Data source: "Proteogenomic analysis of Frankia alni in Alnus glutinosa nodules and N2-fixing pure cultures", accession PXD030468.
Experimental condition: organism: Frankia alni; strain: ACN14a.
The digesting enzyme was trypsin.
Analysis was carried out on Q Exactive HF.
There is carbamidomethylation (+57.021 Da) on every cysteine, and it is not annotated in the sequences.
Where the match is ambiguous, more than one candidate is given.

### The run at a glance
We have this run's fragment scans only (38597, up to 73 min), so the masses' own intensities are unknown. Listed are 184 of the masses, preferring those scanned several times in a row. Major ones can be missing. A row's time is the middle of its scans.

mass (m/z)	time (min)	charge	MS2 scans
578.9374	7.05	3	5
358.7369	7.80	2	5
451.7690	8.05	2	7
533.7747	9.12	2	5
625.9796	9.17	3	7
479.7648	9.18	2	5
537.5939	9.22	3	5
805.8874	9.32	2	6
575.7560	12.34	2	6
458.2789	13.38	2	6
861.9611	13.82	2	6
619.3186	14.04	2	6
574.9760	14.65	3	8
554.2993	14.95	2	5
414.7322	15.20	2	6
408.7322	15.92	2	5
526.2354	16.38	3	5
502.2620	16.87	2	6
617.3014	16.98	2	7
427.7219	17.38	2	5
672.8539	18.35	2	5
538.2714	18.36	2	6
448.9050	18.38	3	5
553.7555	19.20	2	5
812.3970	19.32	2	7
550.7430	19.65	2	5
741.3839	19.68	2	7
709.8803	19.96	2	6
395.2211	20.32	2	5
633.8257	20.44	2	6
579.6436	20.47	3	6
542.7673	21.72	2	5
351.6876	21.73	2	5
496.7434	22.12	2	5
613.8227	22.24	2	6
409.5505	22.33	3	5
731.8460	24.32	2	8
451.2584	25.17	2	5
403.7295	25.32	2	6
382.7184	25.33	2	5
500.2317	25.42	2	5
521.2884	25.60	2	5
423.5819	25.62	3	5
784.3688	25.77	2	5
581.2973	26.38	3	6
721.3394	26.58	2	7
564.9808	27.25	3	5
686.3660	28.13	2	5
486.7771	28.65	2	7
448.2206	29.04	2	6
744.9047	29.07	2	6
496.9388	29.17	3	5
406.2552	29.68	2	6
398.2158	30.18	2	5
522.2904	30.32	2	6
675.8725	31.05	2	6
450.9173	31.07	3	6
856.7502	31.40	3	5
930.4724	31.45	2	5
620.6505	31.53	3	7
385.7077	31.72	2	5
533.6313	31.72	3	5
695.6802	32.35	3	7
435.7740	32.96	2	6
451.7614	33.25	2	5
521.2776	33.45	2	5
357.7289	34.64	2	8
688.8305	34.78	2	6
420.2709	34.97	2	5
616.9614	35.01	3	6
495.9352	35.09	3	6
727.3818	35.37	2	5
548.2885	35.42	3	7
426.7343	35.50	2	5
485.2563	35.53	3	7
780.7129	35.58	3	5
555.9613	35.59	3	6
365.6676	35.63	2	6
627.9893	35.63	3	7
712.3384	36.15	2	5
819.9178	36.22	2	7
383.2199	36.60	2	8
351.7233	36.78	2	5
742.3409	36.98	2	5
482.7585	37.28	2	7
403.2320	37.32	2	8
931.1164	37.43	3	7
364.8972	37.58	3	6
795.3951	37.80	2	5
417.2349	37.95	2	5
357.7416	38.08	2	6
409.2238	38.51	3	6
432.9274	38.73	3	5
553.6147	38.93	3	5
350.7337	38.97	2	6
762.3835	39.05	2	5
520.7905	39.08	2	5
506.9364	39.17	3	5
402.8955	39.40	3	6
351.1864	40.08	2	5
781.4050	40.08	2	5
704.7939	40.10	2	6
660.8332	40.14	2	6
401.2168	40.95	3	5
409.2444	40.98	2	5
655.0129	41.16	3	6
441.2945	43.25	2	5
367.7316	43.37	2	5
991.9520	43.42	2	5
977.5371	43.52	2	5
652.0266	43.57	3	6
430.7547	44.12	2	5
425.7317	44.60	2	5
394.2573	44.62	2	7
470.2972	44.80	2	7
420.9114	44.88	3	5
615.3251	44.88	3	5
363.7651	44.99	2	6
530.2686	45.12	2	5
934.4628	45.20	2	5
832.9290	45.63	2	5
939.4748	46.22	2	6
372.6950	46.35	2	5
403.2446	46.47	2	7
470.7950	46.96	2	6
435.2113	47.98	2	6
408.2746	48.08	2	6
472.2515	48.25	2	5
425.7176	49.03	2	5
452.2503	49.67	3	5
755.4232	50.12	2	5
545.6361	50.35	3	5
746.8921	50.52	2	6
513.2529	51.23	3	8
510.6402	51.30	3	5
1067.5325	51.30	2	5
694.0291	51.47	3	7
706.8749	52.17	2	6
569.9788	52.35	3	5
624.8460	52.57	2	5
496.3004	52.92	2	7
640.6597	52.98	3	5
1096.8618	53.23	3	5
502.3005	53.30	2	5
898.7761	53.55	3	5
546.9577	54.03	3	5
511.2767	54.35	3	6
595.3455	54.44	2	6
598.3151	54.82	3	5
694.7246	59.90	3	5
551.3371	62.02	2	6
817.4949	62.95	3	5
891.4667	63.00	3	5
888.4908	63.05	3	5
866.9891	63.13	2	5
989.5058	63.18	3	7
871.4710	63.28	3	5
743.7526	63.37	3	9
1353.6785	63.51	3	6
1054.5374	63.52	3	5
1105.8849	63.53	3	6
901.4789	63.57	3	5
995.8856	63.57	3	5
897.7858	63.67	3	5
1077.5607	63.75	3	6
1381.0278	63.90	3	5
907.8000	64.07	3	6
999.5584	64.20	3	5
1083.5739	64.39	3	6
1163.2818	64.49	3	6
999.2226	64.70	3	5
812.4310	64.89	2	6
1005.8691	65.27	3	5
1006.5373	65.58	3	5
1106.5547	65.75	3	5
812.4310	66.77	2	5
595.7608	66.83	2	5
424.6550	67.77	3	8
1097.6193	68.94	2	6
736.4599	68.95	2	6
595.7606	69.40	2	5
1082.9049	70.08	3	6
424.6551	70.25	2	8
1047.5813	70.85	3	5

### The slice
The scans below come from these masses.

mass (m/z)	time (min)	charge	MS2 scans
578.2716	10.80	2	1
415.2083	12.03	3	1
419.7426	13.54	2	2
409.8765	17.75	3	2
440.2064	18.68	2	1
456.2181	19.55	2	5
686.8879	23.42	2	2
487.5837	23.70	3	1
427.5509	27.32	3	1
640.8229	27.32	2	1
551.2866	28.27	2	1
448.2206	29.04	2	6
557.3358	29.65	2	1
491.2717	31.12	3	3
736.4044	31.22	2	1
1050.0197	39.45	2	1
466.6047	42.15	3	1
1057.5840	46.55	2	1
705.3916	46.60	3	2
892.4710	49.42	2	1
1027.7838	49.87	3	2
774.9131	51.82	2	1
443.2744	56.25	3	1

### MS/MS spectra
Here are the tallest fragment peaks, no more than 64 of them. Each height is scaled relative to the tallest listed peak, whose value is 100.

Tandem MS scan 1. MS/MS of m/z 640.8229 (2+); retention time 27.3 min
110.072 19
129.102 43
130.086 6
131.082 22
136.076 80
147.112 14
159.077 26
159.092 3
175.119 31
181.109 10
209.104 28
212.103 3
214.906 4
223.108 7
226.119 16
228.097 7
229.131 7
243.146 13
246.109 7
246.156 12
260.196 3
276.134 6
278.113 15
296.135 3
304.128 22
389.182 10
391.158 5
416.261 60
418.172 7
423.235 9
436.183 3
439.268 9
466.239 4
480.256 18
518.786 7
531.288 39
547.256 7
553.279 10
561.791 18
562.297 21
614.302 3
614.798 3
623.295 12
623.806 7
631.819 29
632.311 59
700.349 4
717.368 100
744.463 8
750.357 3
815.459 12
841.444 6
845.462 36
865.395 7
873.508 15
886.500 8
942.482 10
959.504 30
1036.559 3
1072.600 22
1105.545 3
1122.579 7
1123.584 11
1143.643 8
Annotated peaks: 175.119 y1; 246.156 y2; 416.261 y4; 531.288 y5; 717.368 y6; 845.462 y7; 423.235 y7(2+); 959.504 y8; 480.256 y8(2+); 1122.579 y9; 561.791 y9(2+); 159.077 b2; 436.183 b4; 750.357 b6; 229.131 y2-NH3; 942.482 y8-NH3; 1105.545 y9-NH3; 553.279 y9-NH3(2+); 304.128 b3-H2O; 418.172 b4-H2O; 547.256 b5-NH3; 131.082 a2; 631.819 precursor-H2O(2+); 632.311 precursor-NH3(2+); 243.146 internal NK; 278.113 internal YN; 136.076 imm Y; 159.092 imm W; 562.297 y9(2+) M+1
Possible sequences: {"GTYNKWDGIAR": "near certain"}

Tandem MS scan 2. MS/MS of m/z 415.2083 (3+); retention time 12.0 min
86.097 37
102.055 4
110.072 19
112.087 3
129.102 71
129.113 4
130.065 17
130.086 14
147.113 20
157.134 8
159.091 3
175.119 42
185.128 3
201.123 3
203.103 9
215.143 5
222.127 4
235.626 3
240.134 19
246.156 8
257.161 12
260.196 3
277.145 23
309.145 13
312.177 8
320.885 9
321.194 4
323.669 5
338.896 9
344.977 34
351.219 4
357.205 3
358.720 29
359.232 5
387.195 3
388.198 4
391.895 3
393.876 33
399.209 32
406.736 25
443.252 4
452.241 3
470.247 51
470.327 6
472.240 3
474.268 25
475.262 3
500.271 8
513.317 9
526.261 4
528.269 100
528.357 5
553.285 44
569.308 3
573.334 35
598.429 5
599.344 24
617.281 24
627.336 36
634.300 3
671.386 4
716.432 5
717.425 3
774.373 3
Annotated peaks: 175.119 y1; 312.177 y2; 399.209 y3; 470.247 y4; 235.626 y4(2+); 617.281 y5; 309.145 y5(2+); 528.269 b5; 627.336 b6; 774.373 b7; 452.241 y4-H2O; 553.285 y5-CH4SO; 277.145 y5-CH4SO(2+); 129.113 a1; 500.271 a5; 599.344 a6; 393.876 precursor-CH4SO(3+); 110.072 imm H; 112.087 imm R-NH3; 159.091 imm W
Possible sequences: {"RAGWGVM(+15.99)ASHR": "near certain"}

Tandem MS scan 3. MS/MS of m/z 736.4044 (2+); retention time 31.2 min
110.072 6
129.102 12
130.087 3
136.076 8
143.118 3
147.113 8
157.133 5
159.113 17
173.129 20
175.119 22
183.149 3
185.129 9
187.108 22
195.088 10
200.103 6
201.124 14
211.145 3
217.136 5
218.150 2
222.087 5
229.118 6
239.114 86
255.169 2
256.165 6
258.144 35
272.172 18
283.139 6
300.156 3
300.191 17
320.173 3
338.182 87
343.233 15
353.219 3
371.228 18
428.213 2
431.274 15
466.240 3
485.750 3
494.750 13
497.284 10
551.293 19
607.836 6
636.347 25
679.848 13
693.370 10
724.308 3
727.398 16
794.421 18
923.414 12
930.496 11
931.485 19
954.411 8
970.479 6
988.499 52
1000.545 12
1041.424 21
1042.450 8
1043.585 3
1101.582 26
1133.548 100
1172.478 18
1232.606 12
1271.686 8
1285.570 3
Annotated peaks: 175.119 y1; 431.274 y3; 693.370 y5; 794.421 y6; 931.485 y7; 466.240 y7(2+); 988.499 y8; 494.750 y8(2+); 1101.582 y9; 551.293 y9(2+); 607.836 y10(2+); 1271.686 y11; 636.347 y11(2+); 201.124 b2; 258.144 b3; 371.228 b4; 970.479 y8-H2O; 485.750 y8-H2O(2+); 353.219 b4-H2O; 173.129 a2; 343.233 a4; 727.398 precursor-H2O(2+); 110.072 imm H
Possible sequences: {"SIGLIGHTFDQKR": "near certain"}

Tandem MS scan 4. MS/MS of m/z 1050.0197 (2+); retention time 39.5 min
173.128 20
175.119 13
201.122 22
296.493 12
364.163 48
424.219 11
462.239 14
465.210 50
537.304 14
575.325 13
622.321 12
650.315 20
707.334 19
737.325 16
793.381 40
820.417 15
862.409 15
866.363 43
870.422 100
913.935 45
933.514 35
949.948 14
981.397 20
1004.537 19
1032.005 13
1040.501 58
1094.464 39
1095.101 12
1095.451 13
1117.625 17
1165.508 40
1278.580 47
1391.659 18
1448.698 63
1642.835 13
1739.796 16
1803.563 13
Annotated peaks: no ion series assigned
Possible sequences: no reliable match

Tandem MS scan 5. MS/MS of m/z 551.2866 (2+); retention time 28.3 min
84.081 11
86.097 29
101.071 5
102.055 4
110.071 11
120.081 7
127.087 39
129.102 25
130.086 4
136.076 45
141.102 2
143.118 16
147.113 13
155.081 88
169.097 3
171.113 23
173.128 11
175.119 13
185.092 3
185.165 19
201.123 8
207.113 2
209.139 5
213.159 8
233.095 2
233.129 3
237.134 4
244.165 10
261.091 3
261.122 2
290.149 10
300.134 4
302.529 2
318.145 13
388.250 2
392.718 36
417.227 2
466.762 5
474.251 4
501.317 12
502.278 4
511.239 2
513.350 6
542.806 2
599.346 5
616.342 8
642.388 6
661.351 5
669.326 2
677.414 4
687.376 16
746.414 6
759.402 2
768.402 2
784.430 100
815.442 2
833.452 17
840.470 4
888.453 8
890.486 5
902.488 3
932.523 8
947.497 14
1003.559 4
Annotated peaks: 175.119 y1; 501.317 y4; 616.342 y5; 687.376 y6; 784.430 y7; 392.718 y7(2+); 947.497 y8; 474.251 y8(2+); 155.081 b2; 318.145 b3; 300.134 b3-H2O; 127.087 a2; 290.149 a3; 141.102 internal PA-CO; 169.097 internal PA; 233.129 internal PY-CO; 261.122 internal PY; 101.071 imm Q; 136.076 imm Y
Possible sequences: {"GPYPADQVVR": "near certain"}

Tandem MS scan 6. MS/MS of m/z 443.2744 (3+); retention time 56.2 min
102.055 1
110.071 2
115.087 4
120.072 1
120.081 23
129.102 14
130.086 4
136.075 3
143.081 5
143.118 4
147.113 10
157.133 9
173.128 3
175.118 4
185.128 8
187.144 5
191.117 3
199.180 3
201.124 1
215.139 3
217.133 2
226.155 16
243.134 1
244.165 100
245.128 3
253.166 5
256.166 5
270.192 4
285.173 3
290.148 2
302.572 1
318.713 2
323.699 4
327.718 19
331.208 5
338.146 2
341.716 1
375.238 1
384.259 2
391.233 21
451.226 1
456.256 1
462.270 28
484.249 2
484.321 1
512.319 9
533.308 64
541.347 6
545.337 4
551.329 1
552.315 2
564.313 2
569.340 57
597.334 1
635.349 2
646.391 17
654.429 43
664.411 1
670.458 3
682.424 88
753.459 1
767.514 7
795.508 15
Annotated peaks: 147.113 y1; 244.165 y2; 391.233 y3; 462.270 y4; 533.308 y5; 646.391 y6; 323.699 y6(2+); 270.192 b2; 512.319 b4; 569.340 b5; 285.173 b5(2+); 682.424 b6; 341.716 b6(2+); 795.508 b7; 129.102 y1-H2O; 130.086 y1-NH3; 226.155 y2-H2O; 253.166 b2-NH3; 551.329 b5-H2O; 552.315 b5-NH3; 664.411 b6-H2O; 484.321 a4; 541.347 a5; 654.429 a6; 767.514 a7; 115.087 internal AA-CO; 143.081 internal AA; 157.133 internal LA-CO; 185.128 internal LA; 215.139 internal IE-CO; 217.133 internal FP-CO; 243.134 internal IE; 245.128 internal FP; 256.166 internal LAA; 290.148 internal AAF; 456.256 internal RIEG; 102.055 imm E; 120.081 imm F
Possible sequences: {"IRIEGLLAAFPK": "near certain"}

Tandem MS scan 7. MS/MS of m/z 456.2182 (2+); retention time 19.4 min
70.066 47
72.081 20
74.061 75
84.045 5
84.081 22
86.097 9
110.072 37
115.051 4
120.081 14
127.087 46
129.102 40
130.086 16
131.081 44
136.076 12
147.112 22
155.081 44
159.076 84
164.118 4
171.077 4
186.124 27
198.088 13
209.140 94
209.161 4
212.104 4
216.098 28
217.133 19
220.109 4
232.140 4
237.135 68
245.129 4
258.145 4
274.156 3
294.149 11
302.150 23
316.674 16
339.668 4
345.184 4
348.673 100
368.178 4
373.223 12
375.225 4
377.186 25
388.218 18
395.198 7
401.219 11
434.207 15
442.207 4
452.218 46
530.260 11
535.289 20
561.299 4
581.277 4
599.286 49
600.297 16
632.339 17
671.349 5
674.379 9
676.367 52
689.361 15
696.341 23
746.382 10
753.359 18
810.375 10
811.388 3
Annotated peaks: 147.112 y1; 294.149 y2; 395.198 y3; 452.218 y4; 599.286 y5; 696.341 y6; 348.673 y6(2+); 753.359 y7; 377.186 y7(2+); 810.375 y8; 159.076 b2; 216.098 b3; 129.102 y1-H2O; 130.086 y1-NH3; 388.218 y4-CH4SO; 434.207 y4-H2O; 535.289 y5-CH4SO; 581.277 y5-H2O; 632.339 y6-CH4SO; 316.674 y6-CH4SO(2+); 339.668 y6-H2O(2+); 689.361 y7-CH4SO; 345.184 y7-CH4SO(2+); 368.178 y7-H2O(2+); 746.382 y8-CH4SO; 198.088 b3-H2O; 442.207 b5-H2O; 74.061 a1; 131.081 a2; 115.051 internal GG; 127.087 internal GP-CO; 155.081 internal GP; 212.104 internal GGP; 217.133 internal PF-CO; 245.129 internal PF; 302.150 internal GPF; 70.066 imm P; 84.081 imm K-NH3; 120.081 imm F
Possible sequences: {"TGGPFGTM(+15.99)K": "near certain"}

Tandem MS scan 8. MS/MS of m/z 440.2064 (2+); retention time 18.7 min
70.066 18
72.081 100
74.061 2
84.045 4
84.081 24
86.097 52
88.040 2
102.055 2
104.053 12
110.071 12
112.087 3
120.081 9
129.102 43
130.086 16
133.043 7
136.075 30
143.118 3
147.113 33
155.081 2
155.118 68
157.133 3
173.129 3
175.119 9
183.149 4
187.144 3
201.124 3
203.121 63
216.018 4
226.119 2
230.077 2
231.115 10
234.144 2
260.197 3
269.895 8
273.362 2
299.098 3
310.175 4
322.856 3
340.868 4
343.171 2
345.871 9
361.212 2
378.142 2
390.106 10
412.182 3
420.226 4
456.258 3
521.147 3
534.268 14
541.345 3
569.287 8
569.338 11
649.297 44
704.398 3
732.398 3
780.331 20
Annotated peaks: 147.113 y1; 260.197 y2; 420.226 y3; 534.268 y4; 649.297 y5; 780.331 y6; 231.115 b2; 129.102 y1-H2O; 130.086 y1-NH3; 203.121 a2; 230.077 internal DN; 390.106 internal DNC; 521.147 internal MDNC; 72.081 imm V; 84.081 imm K-NH3; 86.097 imm L/I; 88.040 imm D; 104.053 imm M; 133.043 imm C(cam)
Possible sequences: {"VMDNCLK": "near certain"}

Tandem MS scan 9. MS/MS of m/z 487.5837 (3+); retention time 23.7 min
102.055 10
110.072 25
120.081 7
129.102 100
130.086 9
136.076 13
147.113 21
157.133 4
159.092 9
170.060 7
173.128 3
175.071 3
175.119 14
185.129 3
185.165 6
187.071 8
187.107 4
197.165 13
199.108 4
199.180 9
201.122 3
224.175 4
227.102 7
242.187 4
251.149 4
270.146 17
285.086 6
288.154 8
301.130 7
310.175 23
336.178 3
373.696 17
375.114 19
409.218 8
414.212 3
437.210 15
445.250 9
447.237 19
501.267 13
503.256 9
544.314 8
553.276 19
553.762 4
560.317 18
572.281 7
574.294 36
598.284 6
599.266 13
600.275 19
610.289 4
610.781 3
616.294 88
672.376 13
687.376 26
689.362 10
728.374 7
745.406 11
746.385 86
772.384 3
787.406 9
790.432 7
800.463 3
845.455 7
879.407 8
Annotated peaks: 147.113 y1; 310.175 y2; 447.237 y3; 560.317 y4; 689.362 y5; 746.385 y6; 373.696 y6(2+); 845.455 y7; 610.289 y11(2+); 242.187 b2; 501.267 b5; 616.294 b6; 772.384 b8; 129.102 y1-H2O; 130.086 y1-NH3; 336.178 y5-H2O(2+); 728.374 y6-H2O; 224.175 b2-H2O; 598.284 b6-H2O; 599.266 b6-NH3; 173.128 internal LS-CO; 187.071 internal GE; 201.122 internal LS; 251.149 internal LH; 301.130 internal HY; 375.114 internal SGDD; 414.212 internal LHY; 102.055 imm E; 110.072 imm H; 136.076 imm Y
Possible sequences: {"KLSGDDVGELHYK": "near certain"}

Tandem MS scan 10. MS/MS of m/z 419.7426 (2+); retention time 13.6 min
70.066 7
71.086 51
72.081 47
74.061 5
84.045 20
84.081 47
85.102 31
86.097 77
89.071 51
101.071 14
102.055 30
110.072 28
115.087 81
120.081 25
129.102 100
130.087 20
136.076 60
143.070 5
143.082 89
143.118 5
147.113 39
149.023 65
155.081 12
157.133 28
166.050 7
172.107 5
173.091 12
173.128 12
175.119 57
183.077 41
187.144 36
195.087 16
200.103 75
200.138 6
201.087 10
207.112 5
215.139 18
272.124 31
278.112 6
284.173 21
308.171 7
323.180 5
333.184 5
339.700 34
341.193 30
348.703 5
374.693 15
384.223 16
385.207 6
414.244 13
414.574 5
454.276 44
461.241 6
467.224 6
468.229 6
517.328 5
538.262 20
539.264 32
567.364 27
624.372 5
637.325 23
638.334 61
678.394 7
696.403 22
Annotated peaks: 147.113 y1; 284.173 y2; 341.193 y3; 454.276 y4; 567.364 y5; 696.403 y6; 348.703 y6(2+); 384.223 y7(2+); 143.082 b2; 272.124 b3; 385.207 b4; 129.102 y1-H2O; 130.087 y1-NH3; 323.180 y3-H2O; 678.394 y6-H2O; 339.700 y6-H2O(2+); 115.087 a2; 308.171 internal LGH; 84.045 imm E-H2O; 84.081 imm K-NH3; 86.097 imm L/I; 102.055 imm E; 110.072 imm H
Possible sequences: {"AAEILGHK": "near certain"}

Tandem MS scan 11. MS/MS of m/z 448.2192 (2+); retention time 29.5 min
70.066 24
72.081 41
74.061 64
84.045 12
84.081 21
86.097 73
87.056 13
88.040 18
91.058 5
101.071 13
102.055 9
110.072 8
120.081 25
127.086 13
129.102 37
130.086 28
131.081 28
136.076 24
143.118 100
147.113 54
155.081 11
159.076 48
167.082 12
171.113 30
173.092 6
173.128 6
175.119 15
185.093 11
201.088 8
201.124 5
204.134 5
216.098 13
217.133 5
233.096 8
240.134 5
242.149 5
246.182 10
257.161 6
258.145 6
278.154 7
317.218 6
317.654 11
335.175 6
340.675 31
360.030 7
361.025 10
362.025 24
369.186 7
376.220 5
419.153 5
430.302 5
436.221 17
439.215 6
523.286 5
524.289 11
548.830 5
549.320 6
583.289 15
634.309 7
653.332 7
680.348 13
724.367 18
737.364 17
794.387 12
Relative to scan 7, the neutral mass is about 16.00 Da lighter. Recurring here: that scan's b2, b3 and y1. Moved by the same mass, divided by the ion's charge: that scan's y2 to 278.154, y4 to 436.221, y5 to 583.289, y6 to 680.348, y6(2+) to 340.675.
Annotated peaks: 147.113 y1; 278.154 y2; 436.221 y4; 583.289 y5; 680.348 y6; 340.675 y6(2+); 737.364 y7; 369.186 y7(2+); 794.387 y8; 159.076 b2; 216.098 b3; 129.102 y1-H2O; 130.086 y1-NH3; 74.061 a1; 131.081 a2; 439.215 precursor-H2O(2+); 70.066 imm P; 84.081 imm K-NH3; 120.081 imm F
Possible sequences: {"TGGPFGTMK": "near certain"}

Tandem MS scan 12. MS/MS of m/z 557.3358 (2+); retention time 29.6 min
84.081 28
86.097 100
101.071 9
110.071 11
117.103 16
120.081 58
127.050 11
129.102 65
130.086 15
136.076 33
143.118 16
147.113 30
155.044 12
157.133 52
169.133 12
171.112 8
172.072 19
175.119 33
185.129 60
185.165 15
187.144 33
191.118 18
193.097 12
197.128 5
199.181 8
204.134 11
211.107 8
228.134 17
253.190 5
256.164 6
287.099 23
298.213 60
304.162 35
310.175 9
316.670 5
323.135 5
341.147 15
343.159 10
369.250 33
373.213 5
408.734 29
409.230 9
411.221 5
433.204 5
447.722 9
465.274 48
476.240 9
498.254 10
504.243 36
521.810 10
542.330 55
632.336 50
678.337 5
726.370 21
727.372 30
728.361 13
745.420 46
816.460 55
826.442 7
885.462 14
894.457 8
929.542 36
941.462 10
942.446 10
Annotated peaks: 175.119 y1; 304.162 y2; 433.204 y3; 504.243 y4; 632.336 y5; 316.670 y5(2+); 745.420 y6; 373.213 y6(2+); 816.460 y7; 408.734 y7(2+); 929.542 y8; 465.274 y8(2+); 185.129 b2; 298.213 b3; 369.250 b4; 157.133 a2; 84.081 imm K-NH3; 86.097 imm L/I
Possible sequences: {"ALLALKAEER": "near certain"}

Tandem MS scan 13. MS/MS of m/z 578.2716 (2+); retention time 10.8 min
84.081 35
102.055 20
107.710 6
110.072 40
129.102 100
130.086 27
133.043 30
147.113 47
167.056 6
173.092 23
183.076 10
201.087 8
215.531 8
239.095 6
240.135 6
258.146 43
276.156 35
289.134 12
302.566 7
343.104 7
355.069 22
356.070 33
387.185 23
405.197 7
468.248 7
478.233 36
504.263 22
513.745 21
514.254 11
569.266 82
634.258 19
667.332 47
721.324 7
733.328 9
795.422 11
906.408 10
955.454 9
Annotated peaks: 147.113 y1; 276.156 y2; 405.197 y3; 504.263 y4; 667.332 y5; 795.422 y6; 955.454 y7; 478.233 y7(2+); 513.745 y8(2+); 201.087 b2; 129.102 y1-H2O; 130.086 y1-NH3; 258.146 y2-H2O; 387.185 y3-H2O; 183.076 b2-H2O; 343.104 b3-H2O; 634.258 b5-H2O; 733.328 b6-H2O; 102.055 a1; 173.092 a2; 569.266 precursor-H2O(2+); 289.134 internal CK; 84.081 imm K-NH3; 133.043 imm C(cam)
Possible sequences: {"EACKYVEEK": "near certain"}

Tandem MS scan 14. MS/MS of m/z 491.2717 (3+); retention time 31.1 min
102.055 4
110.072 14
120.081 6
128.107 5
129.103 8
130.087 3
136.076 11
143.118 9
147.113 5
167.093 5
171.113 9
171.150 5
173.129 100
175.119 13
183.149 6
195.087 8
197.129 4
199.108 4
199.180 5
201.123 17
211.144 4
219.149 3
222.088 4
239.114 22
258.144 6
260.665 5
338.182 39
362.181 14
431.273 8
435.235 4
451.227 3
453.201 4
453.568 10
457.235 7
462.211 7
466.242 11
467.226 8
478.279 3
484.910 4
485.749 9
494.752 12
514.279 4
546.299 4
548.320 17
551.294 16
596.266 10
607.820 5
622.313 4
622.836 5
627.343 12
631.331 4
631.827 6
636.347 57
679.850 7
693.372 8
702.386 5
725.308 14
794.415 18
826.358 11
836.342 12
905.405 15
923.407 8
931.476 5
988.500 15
The same neutral mass as scan 3, at another charge and at about the same time. Shared peaks include that scan's y5, y6, y7, y7(2+), y8, y8(2+), y9(2+) and y11(2+).
Annotated peaks: 175.119 y1; 431.273 y3; 546.299 y4; 693.372 y5; 794.415 y6; 931.476 y7; 466.242 y7(2+); 988.500 y8; 494.752 y8(2+); 551.294 y9(2+); 636.347 y11(2+); 201.123 b2; 258.144 b3; 338.182 y5-H2O(2+); 457.235 y7-H2O(2+); 485.749 y8-H2O(2+); 627.343 y11-H2O(2+); 173.129 a2; 143.118 internal IG-CO; 167.093 internal GH-CO; 171.113 internal IG; 195.087 internal GH; 239.114 internal HT; 110.072 imm H; 120.081 imm F
Possible sequences: {"SIGLIGHTFDQKR": "near certain"}

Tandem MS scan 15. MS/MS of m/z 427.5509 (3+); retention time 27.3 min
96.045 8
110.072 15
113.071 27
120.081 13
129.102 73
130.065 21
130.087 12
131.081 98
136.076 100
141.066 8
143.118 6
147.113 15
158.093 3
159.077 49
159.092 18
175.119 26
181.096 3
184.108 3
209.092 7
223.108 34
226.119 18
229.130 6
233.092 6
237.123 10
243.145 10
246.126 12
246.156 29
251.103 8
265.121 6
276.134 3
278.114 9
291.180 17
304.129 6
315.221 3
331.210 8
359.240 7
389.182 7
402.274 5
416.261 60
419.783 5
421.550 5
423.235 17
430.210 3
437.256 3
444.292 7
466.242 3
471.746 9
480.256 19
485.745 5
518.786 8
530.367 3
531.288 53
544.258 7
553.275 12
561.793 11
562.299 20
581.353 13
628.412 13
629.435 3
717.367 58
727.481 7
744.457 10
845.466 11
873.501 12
Same neutral mass as scan 1, in a different charge state and at about the same time. The peaks in common include scan 1's y2, y4, y5, y6, y7, y7(2+), y8(2+) and y9(2+).
Annotated peaks: 175.119 y1; 246.156 y2; 359.240 y3; 416.261 y4; 531.288 y5; 717.367 y6; 845.466 y7; 423.235 y7(2+); 480.256 y8(2+); 561.793 y9(2+); 159.077 b2; 158.093 y1-NH3; 229.130 y2-NH3; 471.746 y8-NH3(2+); 553.275 y9-NH3(2+); 141.066 b2-H2O; 304.129 b3-H2O; 131.081 a2; 421.550 precursor-H2O(3+); 243.145 internal NK; 278.114 internal YN; 430.210 internal KWD; 136.076 imm Y; 159.092 imm W
Possible sequences: {"GTYNKWDGIAR": "near certain"}
Probable co-eluting peptide: SASYEDVKAAIK, charge 3, m/z 427.89; its peaks: 147.113 y1; 402.274 y4; 530.367 y5; 629.435 y6; 744.457 y7; 873.501 y8

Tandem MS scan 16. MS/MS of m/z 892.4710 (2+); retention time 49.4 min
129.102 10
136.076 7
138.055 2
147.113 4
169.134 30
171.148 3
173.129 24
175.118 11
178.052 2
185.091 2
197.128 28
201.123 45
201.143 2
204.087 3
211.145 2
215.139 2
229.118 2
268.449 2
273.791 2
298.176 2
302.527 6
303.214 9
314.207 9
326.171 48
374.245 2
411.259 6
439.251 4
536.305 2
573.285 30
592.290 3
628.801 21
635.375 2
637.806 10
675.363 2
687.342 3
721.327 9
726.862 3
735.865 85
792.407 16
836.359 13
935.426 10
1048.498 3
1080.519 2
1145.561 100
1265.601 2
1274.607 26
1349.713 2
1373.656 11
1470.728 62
Annotated peaks: 175.118 y1; 303.214 y2; 592.290 y4; 721.327 y5; 836.359 y6; 935.426 y7; 1048.498 y8; 1145.561 y9; 573.285 y9(2+); 1274.607 y10; 637.806 y10(2+); 687.342 y11(2+); 1470.728 y12; 735.865 y12(2+); 792.407 y13(2+); 201.123 b2; 314.207 b3; 411.259 b4; 628.801 y10-H2O(2+); 726.862 y12-H2O(2+); 173.129 a2; 169.134 internal PV-CO; 197.128 internal PV; 211.145 internal LP; 229.118 internal VE; 326.171 internal PVE; 439.251 internal LPVE; 536.305 internal PVEPL; 635.375 internal PVEPLV
Possible sequences: {"SLLPVEPLVDECEKR": "near certain"}

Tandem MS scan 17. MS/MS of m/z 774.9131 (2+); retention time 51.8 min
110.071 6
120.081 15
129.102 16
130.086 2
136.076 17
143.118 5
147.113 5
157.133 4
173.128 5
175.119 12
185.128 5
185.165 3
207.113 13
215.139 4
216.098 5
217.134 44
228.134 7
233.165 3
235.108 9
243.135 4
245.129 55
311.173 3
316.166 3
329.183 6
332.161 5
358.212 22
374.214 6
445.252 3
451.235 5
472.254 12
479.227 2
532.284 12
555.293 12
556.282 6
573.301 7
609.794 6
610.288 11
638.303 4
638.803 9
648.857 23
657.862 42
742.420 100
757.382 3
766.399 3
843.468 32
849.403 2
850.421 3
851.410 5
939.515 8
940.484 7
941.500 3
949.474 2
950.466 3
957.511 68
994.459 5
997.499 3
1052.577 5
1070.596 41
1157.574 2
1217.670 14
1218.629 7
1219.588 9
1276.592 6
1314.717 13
Annotated peaks: 175.119 y1; 374.214 y3; 445.252 y4; 532.284 y5; 742.420 y7; 843.468 y8; 957.511 y9; 1070.596 y10; 1217.670 y11; 1314.717 y12; 657.862 y12(2+); 235.108 b2; 332.161 b3; 479.227 b4; 940.484 y9-NH3; 1052.577 y10-H2O; 648.857 y12-H2O(2+); 207.113 a2; 451.235 a4; 766.399 precursor-NH3(2+); 216.098 internal NT; 217.134 internal PF-CO; 228.134 internal LN; 245.129 internal PF; 311.173 internal LNT-H2O; 316.166 internal APF; 329.183 internal LNT; 358.212 internal PFL; 472.254 internal PFLN; 573.301 internal PFLNT; 120.081 imm F; 136.076 imm Y
Possible sequences: {"YAPFLNTPISAAQR": "near certain"}

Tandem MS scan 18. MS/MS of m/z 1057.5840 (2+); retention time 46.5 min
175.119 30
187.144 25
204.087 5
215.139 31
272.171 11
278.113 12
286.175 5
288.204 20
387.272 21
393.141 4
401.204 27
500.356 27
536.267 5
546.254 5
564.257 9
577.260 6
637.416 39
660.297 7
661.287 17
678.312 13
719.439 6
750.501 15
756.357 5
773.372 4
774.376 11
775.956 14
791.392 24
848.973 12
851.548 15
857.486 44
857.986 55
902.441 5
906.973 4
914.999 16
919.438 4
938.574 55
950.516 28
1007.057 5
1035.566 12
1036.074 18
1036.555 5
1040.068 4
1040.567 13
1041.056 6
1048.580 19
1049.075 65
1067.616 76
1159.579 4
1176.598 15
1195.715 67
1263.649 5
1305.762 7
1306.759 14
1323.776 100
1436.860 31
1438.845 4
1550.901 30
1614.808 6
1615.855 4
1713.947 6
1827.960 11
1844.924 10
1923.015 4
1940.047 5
Annotated peaks: 175.119 y1; 288.204 y2; 387.272 y3; 500.356 y4; 637.416 y5; 750.501 y6; 851.548 y7; 938.574 y8; 1067.616 y9; 1195.715 y10; 1323.776 y11; 1436.860 y12; 1550.901 y13; 775.956 y13(2+); 1713.947 y14; 857.486 y14(2+); 914.999 y15(2+); 950.516 y16(2+); 1007.057 y17(2+); 215.139 b2; 286.175 b3; 401.204 b4; 564.257 b5; 678.312 b6; 791.392 b7; 919.438 b8; 1176.598 b10; 1614.808 b14; 1940.047 b17; 1305.762 y11-H2O; 1306.759 y11-NH3; 848.973 y14-NH3(2+); 546.254 b5-H2O; 660.297 b6-H2O; 661.287 b6-NH3; 773.372 b7-H2O; 774.376 b7-NH3; 1159.579 b10-NH3; 1923.015 b17-NH3; 187.144 a2; 1048.580 precursor-H2O(2+); 1049.075 precursor-NH3(2+); 278.113 internal YN; 393.141 internal DYN; 857.986 y14(2+) M+1
Possible sequences: {"TLADYNIQKESTLHLVLR": "long shot", "TLADYNIQKESTLHLVIR": "long shot", "TLADYNLQKESTLHLVLR": "long shot", "TIADYNIQKESTLHLVLR": "long shot"}
These differ only by I and L, which have the same mass.

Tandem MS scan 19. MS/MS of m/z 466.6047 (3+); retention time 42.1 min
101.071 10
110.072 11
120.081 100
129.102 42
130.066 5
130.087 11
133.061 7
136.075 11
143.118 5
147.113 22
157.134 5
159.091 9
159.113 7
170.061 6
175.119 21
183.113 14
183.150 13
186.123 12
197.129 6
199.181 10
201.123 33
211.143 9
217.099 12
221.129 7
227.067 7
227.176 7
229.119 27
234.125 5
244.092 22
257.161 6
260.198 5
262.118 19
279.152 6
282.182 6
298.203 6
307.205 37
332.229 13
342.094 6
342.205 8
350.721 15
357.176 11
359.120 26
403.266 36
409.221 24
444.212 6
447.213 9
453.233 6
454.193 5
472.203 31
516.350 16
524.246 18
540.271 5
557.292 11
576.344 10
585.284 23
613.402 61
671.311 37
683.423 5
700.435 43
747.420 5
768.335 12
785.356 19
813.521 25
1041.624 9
Annotated peaks: 147.113 y1; 332.229 y3; 403.266 y4; 516.350 y5; 613.402 y6; 307.205 y6(2+); 700.435 y7; 350.721 y7(2+); 813.521 y8; 1041.624 y10; 229.119 b2; 357.176 b3; 472.203 b4; 585.284 b5; 129.102 y1-H2O; 130.087 y1-NH3; 342.205 y7-NH3(2+); 576.344 y11-H2O(2+); 454.193 b4-H2O; 201.123 a2; 557.292 a5; 183.150 internal PL-CO; 186.123 internal GK; 199.181 internal IL-CO; 211.143 internal PL; 227.176 internal IL; 244.092 internal DQ; 257.161 internal AGK; 282.182 internal PLA; 359.120 internal DQD; 101.071 imm Q
Possible sequences: {"LDQDILSPLAGKK": "near certain"}

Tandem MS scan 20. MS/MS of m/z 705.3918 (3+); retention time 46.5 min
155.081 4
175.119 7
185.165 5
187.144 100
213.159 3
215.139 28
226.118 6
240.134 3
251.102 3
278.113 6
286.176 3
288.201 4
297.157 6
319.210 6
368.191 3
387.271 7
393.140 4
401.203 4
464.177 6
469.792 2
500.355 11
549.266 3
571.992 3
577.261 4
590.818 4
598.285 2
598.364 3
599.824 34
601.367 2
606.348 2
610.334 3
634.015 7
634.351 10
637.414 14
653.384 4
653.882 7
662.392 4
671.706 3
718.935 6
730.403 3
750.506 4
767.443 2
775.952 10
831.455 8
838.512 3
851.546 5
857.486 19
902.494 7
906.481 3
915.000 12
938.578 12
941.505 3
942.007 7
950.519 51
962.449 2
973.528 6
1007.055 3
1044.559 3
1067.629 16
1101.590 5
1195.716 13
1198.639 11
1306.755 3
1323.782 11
Annotated peaks: 175.119 y1; 288.201 y2; 387.271 y3; 500.355 y4; 637.414 y5; 319.210 y5(2+); 750.506 y6; 851.546 y7; 938.578 y8; 469.792 y8(2+); 1067.629 y9; 1195.716 y10; 598.364 y10(2+); 1323.782 y11; 662.392 y11(2+); 718.935 y12(2+); 775.952 y13(2+); 857.486 y14(2+); 915.000 y15(2+); 610.334 y15(3+); 950.519 y16(2+); 634.015 y16(3+); 1007.055 y17(2+); 671.706 y17(3+); 215.139 b2; 286.176 b3; 401.203 b4; 1306.755 y11-NH3; 653.384 y11-H2O(2+); 653.882 y11-NH3(2+); 767.443 y13-NH3(2+); 906.481 y15-NH3(2+); 941.505 y16-H2O(2+); 942.007 y16-NH3(2+); 187.144 a2; 185.165 internal LV-CO; 213.159 internal LV; 278.113 internal YN; 393.140 internal DYN; 464.177 internal ADYN; 634.351 y16(3+) M+1
Possible sequences: {"TLADYNIQKESTLHLVLR": "long shot", "TLADYNIQKESTLHLVIR": "long shot", "TLADYNLQKESTLHLVLR": "long shot", "TIADYNIQKESTLHLVLR": "long shot"}
These differ only by I and L, which have the same mass.

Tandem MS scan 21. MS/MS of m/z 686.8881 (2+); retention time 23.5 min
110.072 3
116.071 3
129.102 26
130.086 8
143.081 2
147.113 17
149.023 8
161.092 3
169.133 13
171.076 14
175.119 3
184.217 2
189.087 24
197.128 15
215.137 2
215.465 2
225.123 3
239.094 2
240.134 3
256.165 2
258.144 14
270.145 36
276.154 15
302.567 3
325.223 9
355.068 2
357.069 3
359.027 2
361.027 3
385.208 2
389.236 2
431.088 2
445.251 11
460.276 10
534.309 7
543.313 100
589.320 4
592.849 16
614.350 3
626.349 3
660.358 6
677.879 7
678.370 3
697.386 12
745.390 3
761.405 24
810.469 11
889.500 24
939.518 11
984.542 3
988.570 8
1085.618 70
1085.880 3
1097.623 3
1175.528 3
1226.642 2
Annotated peaks: 147.113 y1; 276.154 y2; 389.236 y3; 460.276 y4; 589.320 y5; 660.358 y6; 761.405 y7; 889.500 y8; 445.251 y8(2+); 988.570 y9; 1085.618 y10; 543.313 y10(2+); 592.849 y11(2+); 189.087 b2; 385.208 b4; 984.542 b10; 1097.623 b11; 129.102 y1-H2O; 130.086 y1-NH3; 258.144 y2-H2O; 534.309 y10-H2O(2+); 171.076 b2-H2O; 270.145 b3-H2O; 161.092 a2; 677.879 precursor-H2O(2+); 678.370 precursor-NH3(2+); 169.133 internal VP-CO; 197.128 internal VP; 325.223 internal PVK; 626.349 internal PVKTAE
Possible sequences: {"STVPVKTAEAIEK": "near certain"}

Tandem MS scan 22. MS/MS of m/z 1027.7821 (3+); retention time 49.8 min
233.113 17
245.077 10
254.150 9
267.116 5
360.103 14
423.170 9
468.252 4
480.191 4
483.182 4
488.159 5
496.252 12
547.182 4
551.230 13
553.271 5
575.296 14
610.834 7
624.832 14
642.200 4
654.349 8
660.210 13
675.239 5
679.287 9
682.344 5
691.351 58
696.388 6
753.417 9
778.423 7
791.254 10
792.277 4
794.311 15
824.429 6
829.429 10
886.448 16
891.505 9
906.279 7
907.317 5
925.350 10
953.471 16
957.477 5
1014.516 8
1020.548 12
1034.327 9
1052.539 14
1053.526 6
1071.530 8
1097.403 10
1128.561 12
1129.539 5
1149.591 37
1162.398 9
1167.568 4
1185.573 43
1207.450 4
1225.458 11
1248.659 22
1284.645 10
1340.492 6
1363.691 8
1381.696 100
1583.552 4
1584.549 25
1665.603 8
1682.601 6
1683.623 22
Annotated peaks: no ion series assigned
Possible sequences: no reliable match

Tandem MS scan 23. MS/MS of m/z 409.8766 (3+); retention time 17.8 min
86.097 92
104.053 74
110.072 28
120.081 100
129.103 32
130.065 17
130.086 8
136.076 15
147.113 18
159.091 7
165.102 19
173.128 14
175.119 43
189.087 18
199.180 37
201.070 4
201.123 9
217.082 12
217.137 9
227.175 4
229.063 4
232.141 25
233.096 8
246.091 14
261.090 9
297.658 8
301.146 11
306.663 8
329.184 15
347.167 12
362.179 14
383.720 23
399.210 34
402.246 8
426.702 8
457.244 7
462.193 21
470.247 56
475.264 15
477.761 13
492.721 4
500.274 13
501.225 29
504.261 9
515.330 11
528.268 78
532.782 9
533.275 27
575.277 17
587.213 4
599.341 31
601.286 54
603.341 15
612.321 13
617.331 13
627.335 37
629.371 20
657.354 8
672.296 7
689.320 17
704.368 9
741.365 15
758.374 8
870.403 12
Relative to scan 2, this peptide measures about 16.00 Da lighter. Recurring here: that scan's b5, b6, y1, y3 and y4. Shifted by that mass, divided by the ion's charge: scan 2's b7 to 758.374, y5 to 601.286, y5(2+) to 301.146.
Annotated peaks: 175.119 y1; 399.210 y3; 470.247 y4; 601.286 y5; 301.146 y5(2+); 528.268 b5; 627.335 b6; 758.374 b7; 500.274 a5; 599.341 a6; 104.053 imm M; 110.072 imm H; 159.091 imm W
Possible sequences: {"RAGWGVMASHR": "near certain"}

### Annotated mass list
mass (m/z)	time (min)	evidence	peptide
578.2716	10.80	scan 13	EACKYVEEK
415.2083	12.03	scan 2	RAGWGVM(+15.99)ASHR
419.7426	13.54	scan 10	AAEILGHK
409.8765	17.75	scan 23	RAGWGVMASHR
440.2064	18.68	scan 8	VMDNCLK
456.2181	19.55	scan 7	TGGPFGTM(+15.99)K
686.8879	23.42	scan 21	STVPVKTAEAIEK
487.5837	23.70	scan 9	KLSGDDVGELHYK
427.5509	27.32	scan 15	GTYNKWDGIAR
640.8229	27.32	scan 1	GTYNKWDGIAR
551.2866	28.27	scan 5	GPYPADQVVR
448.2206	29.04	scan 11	TGGPFGTMK
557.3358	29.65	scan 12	ALLALKAEER
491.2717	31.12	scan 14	SIGLIGHTFDQKR
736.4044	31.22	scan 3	SIGLIGHTFDQKR
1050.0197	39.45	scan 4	unlabelled
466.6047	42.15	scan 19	LDQDILSPLAGKK
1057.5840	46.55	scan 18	TLADYNIQKESTLHLVLR (I or L uncertain)
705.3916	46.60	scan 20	TLADYNIQKESTLHLVLR (I or L uncertain)
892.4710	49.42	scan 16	SLLPVEPLVDECEKR
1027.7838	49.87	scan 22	unlabelled
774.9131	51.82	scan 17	YAPFLNTPISAAQR
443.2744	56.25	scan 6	IRIEGLLAAFPK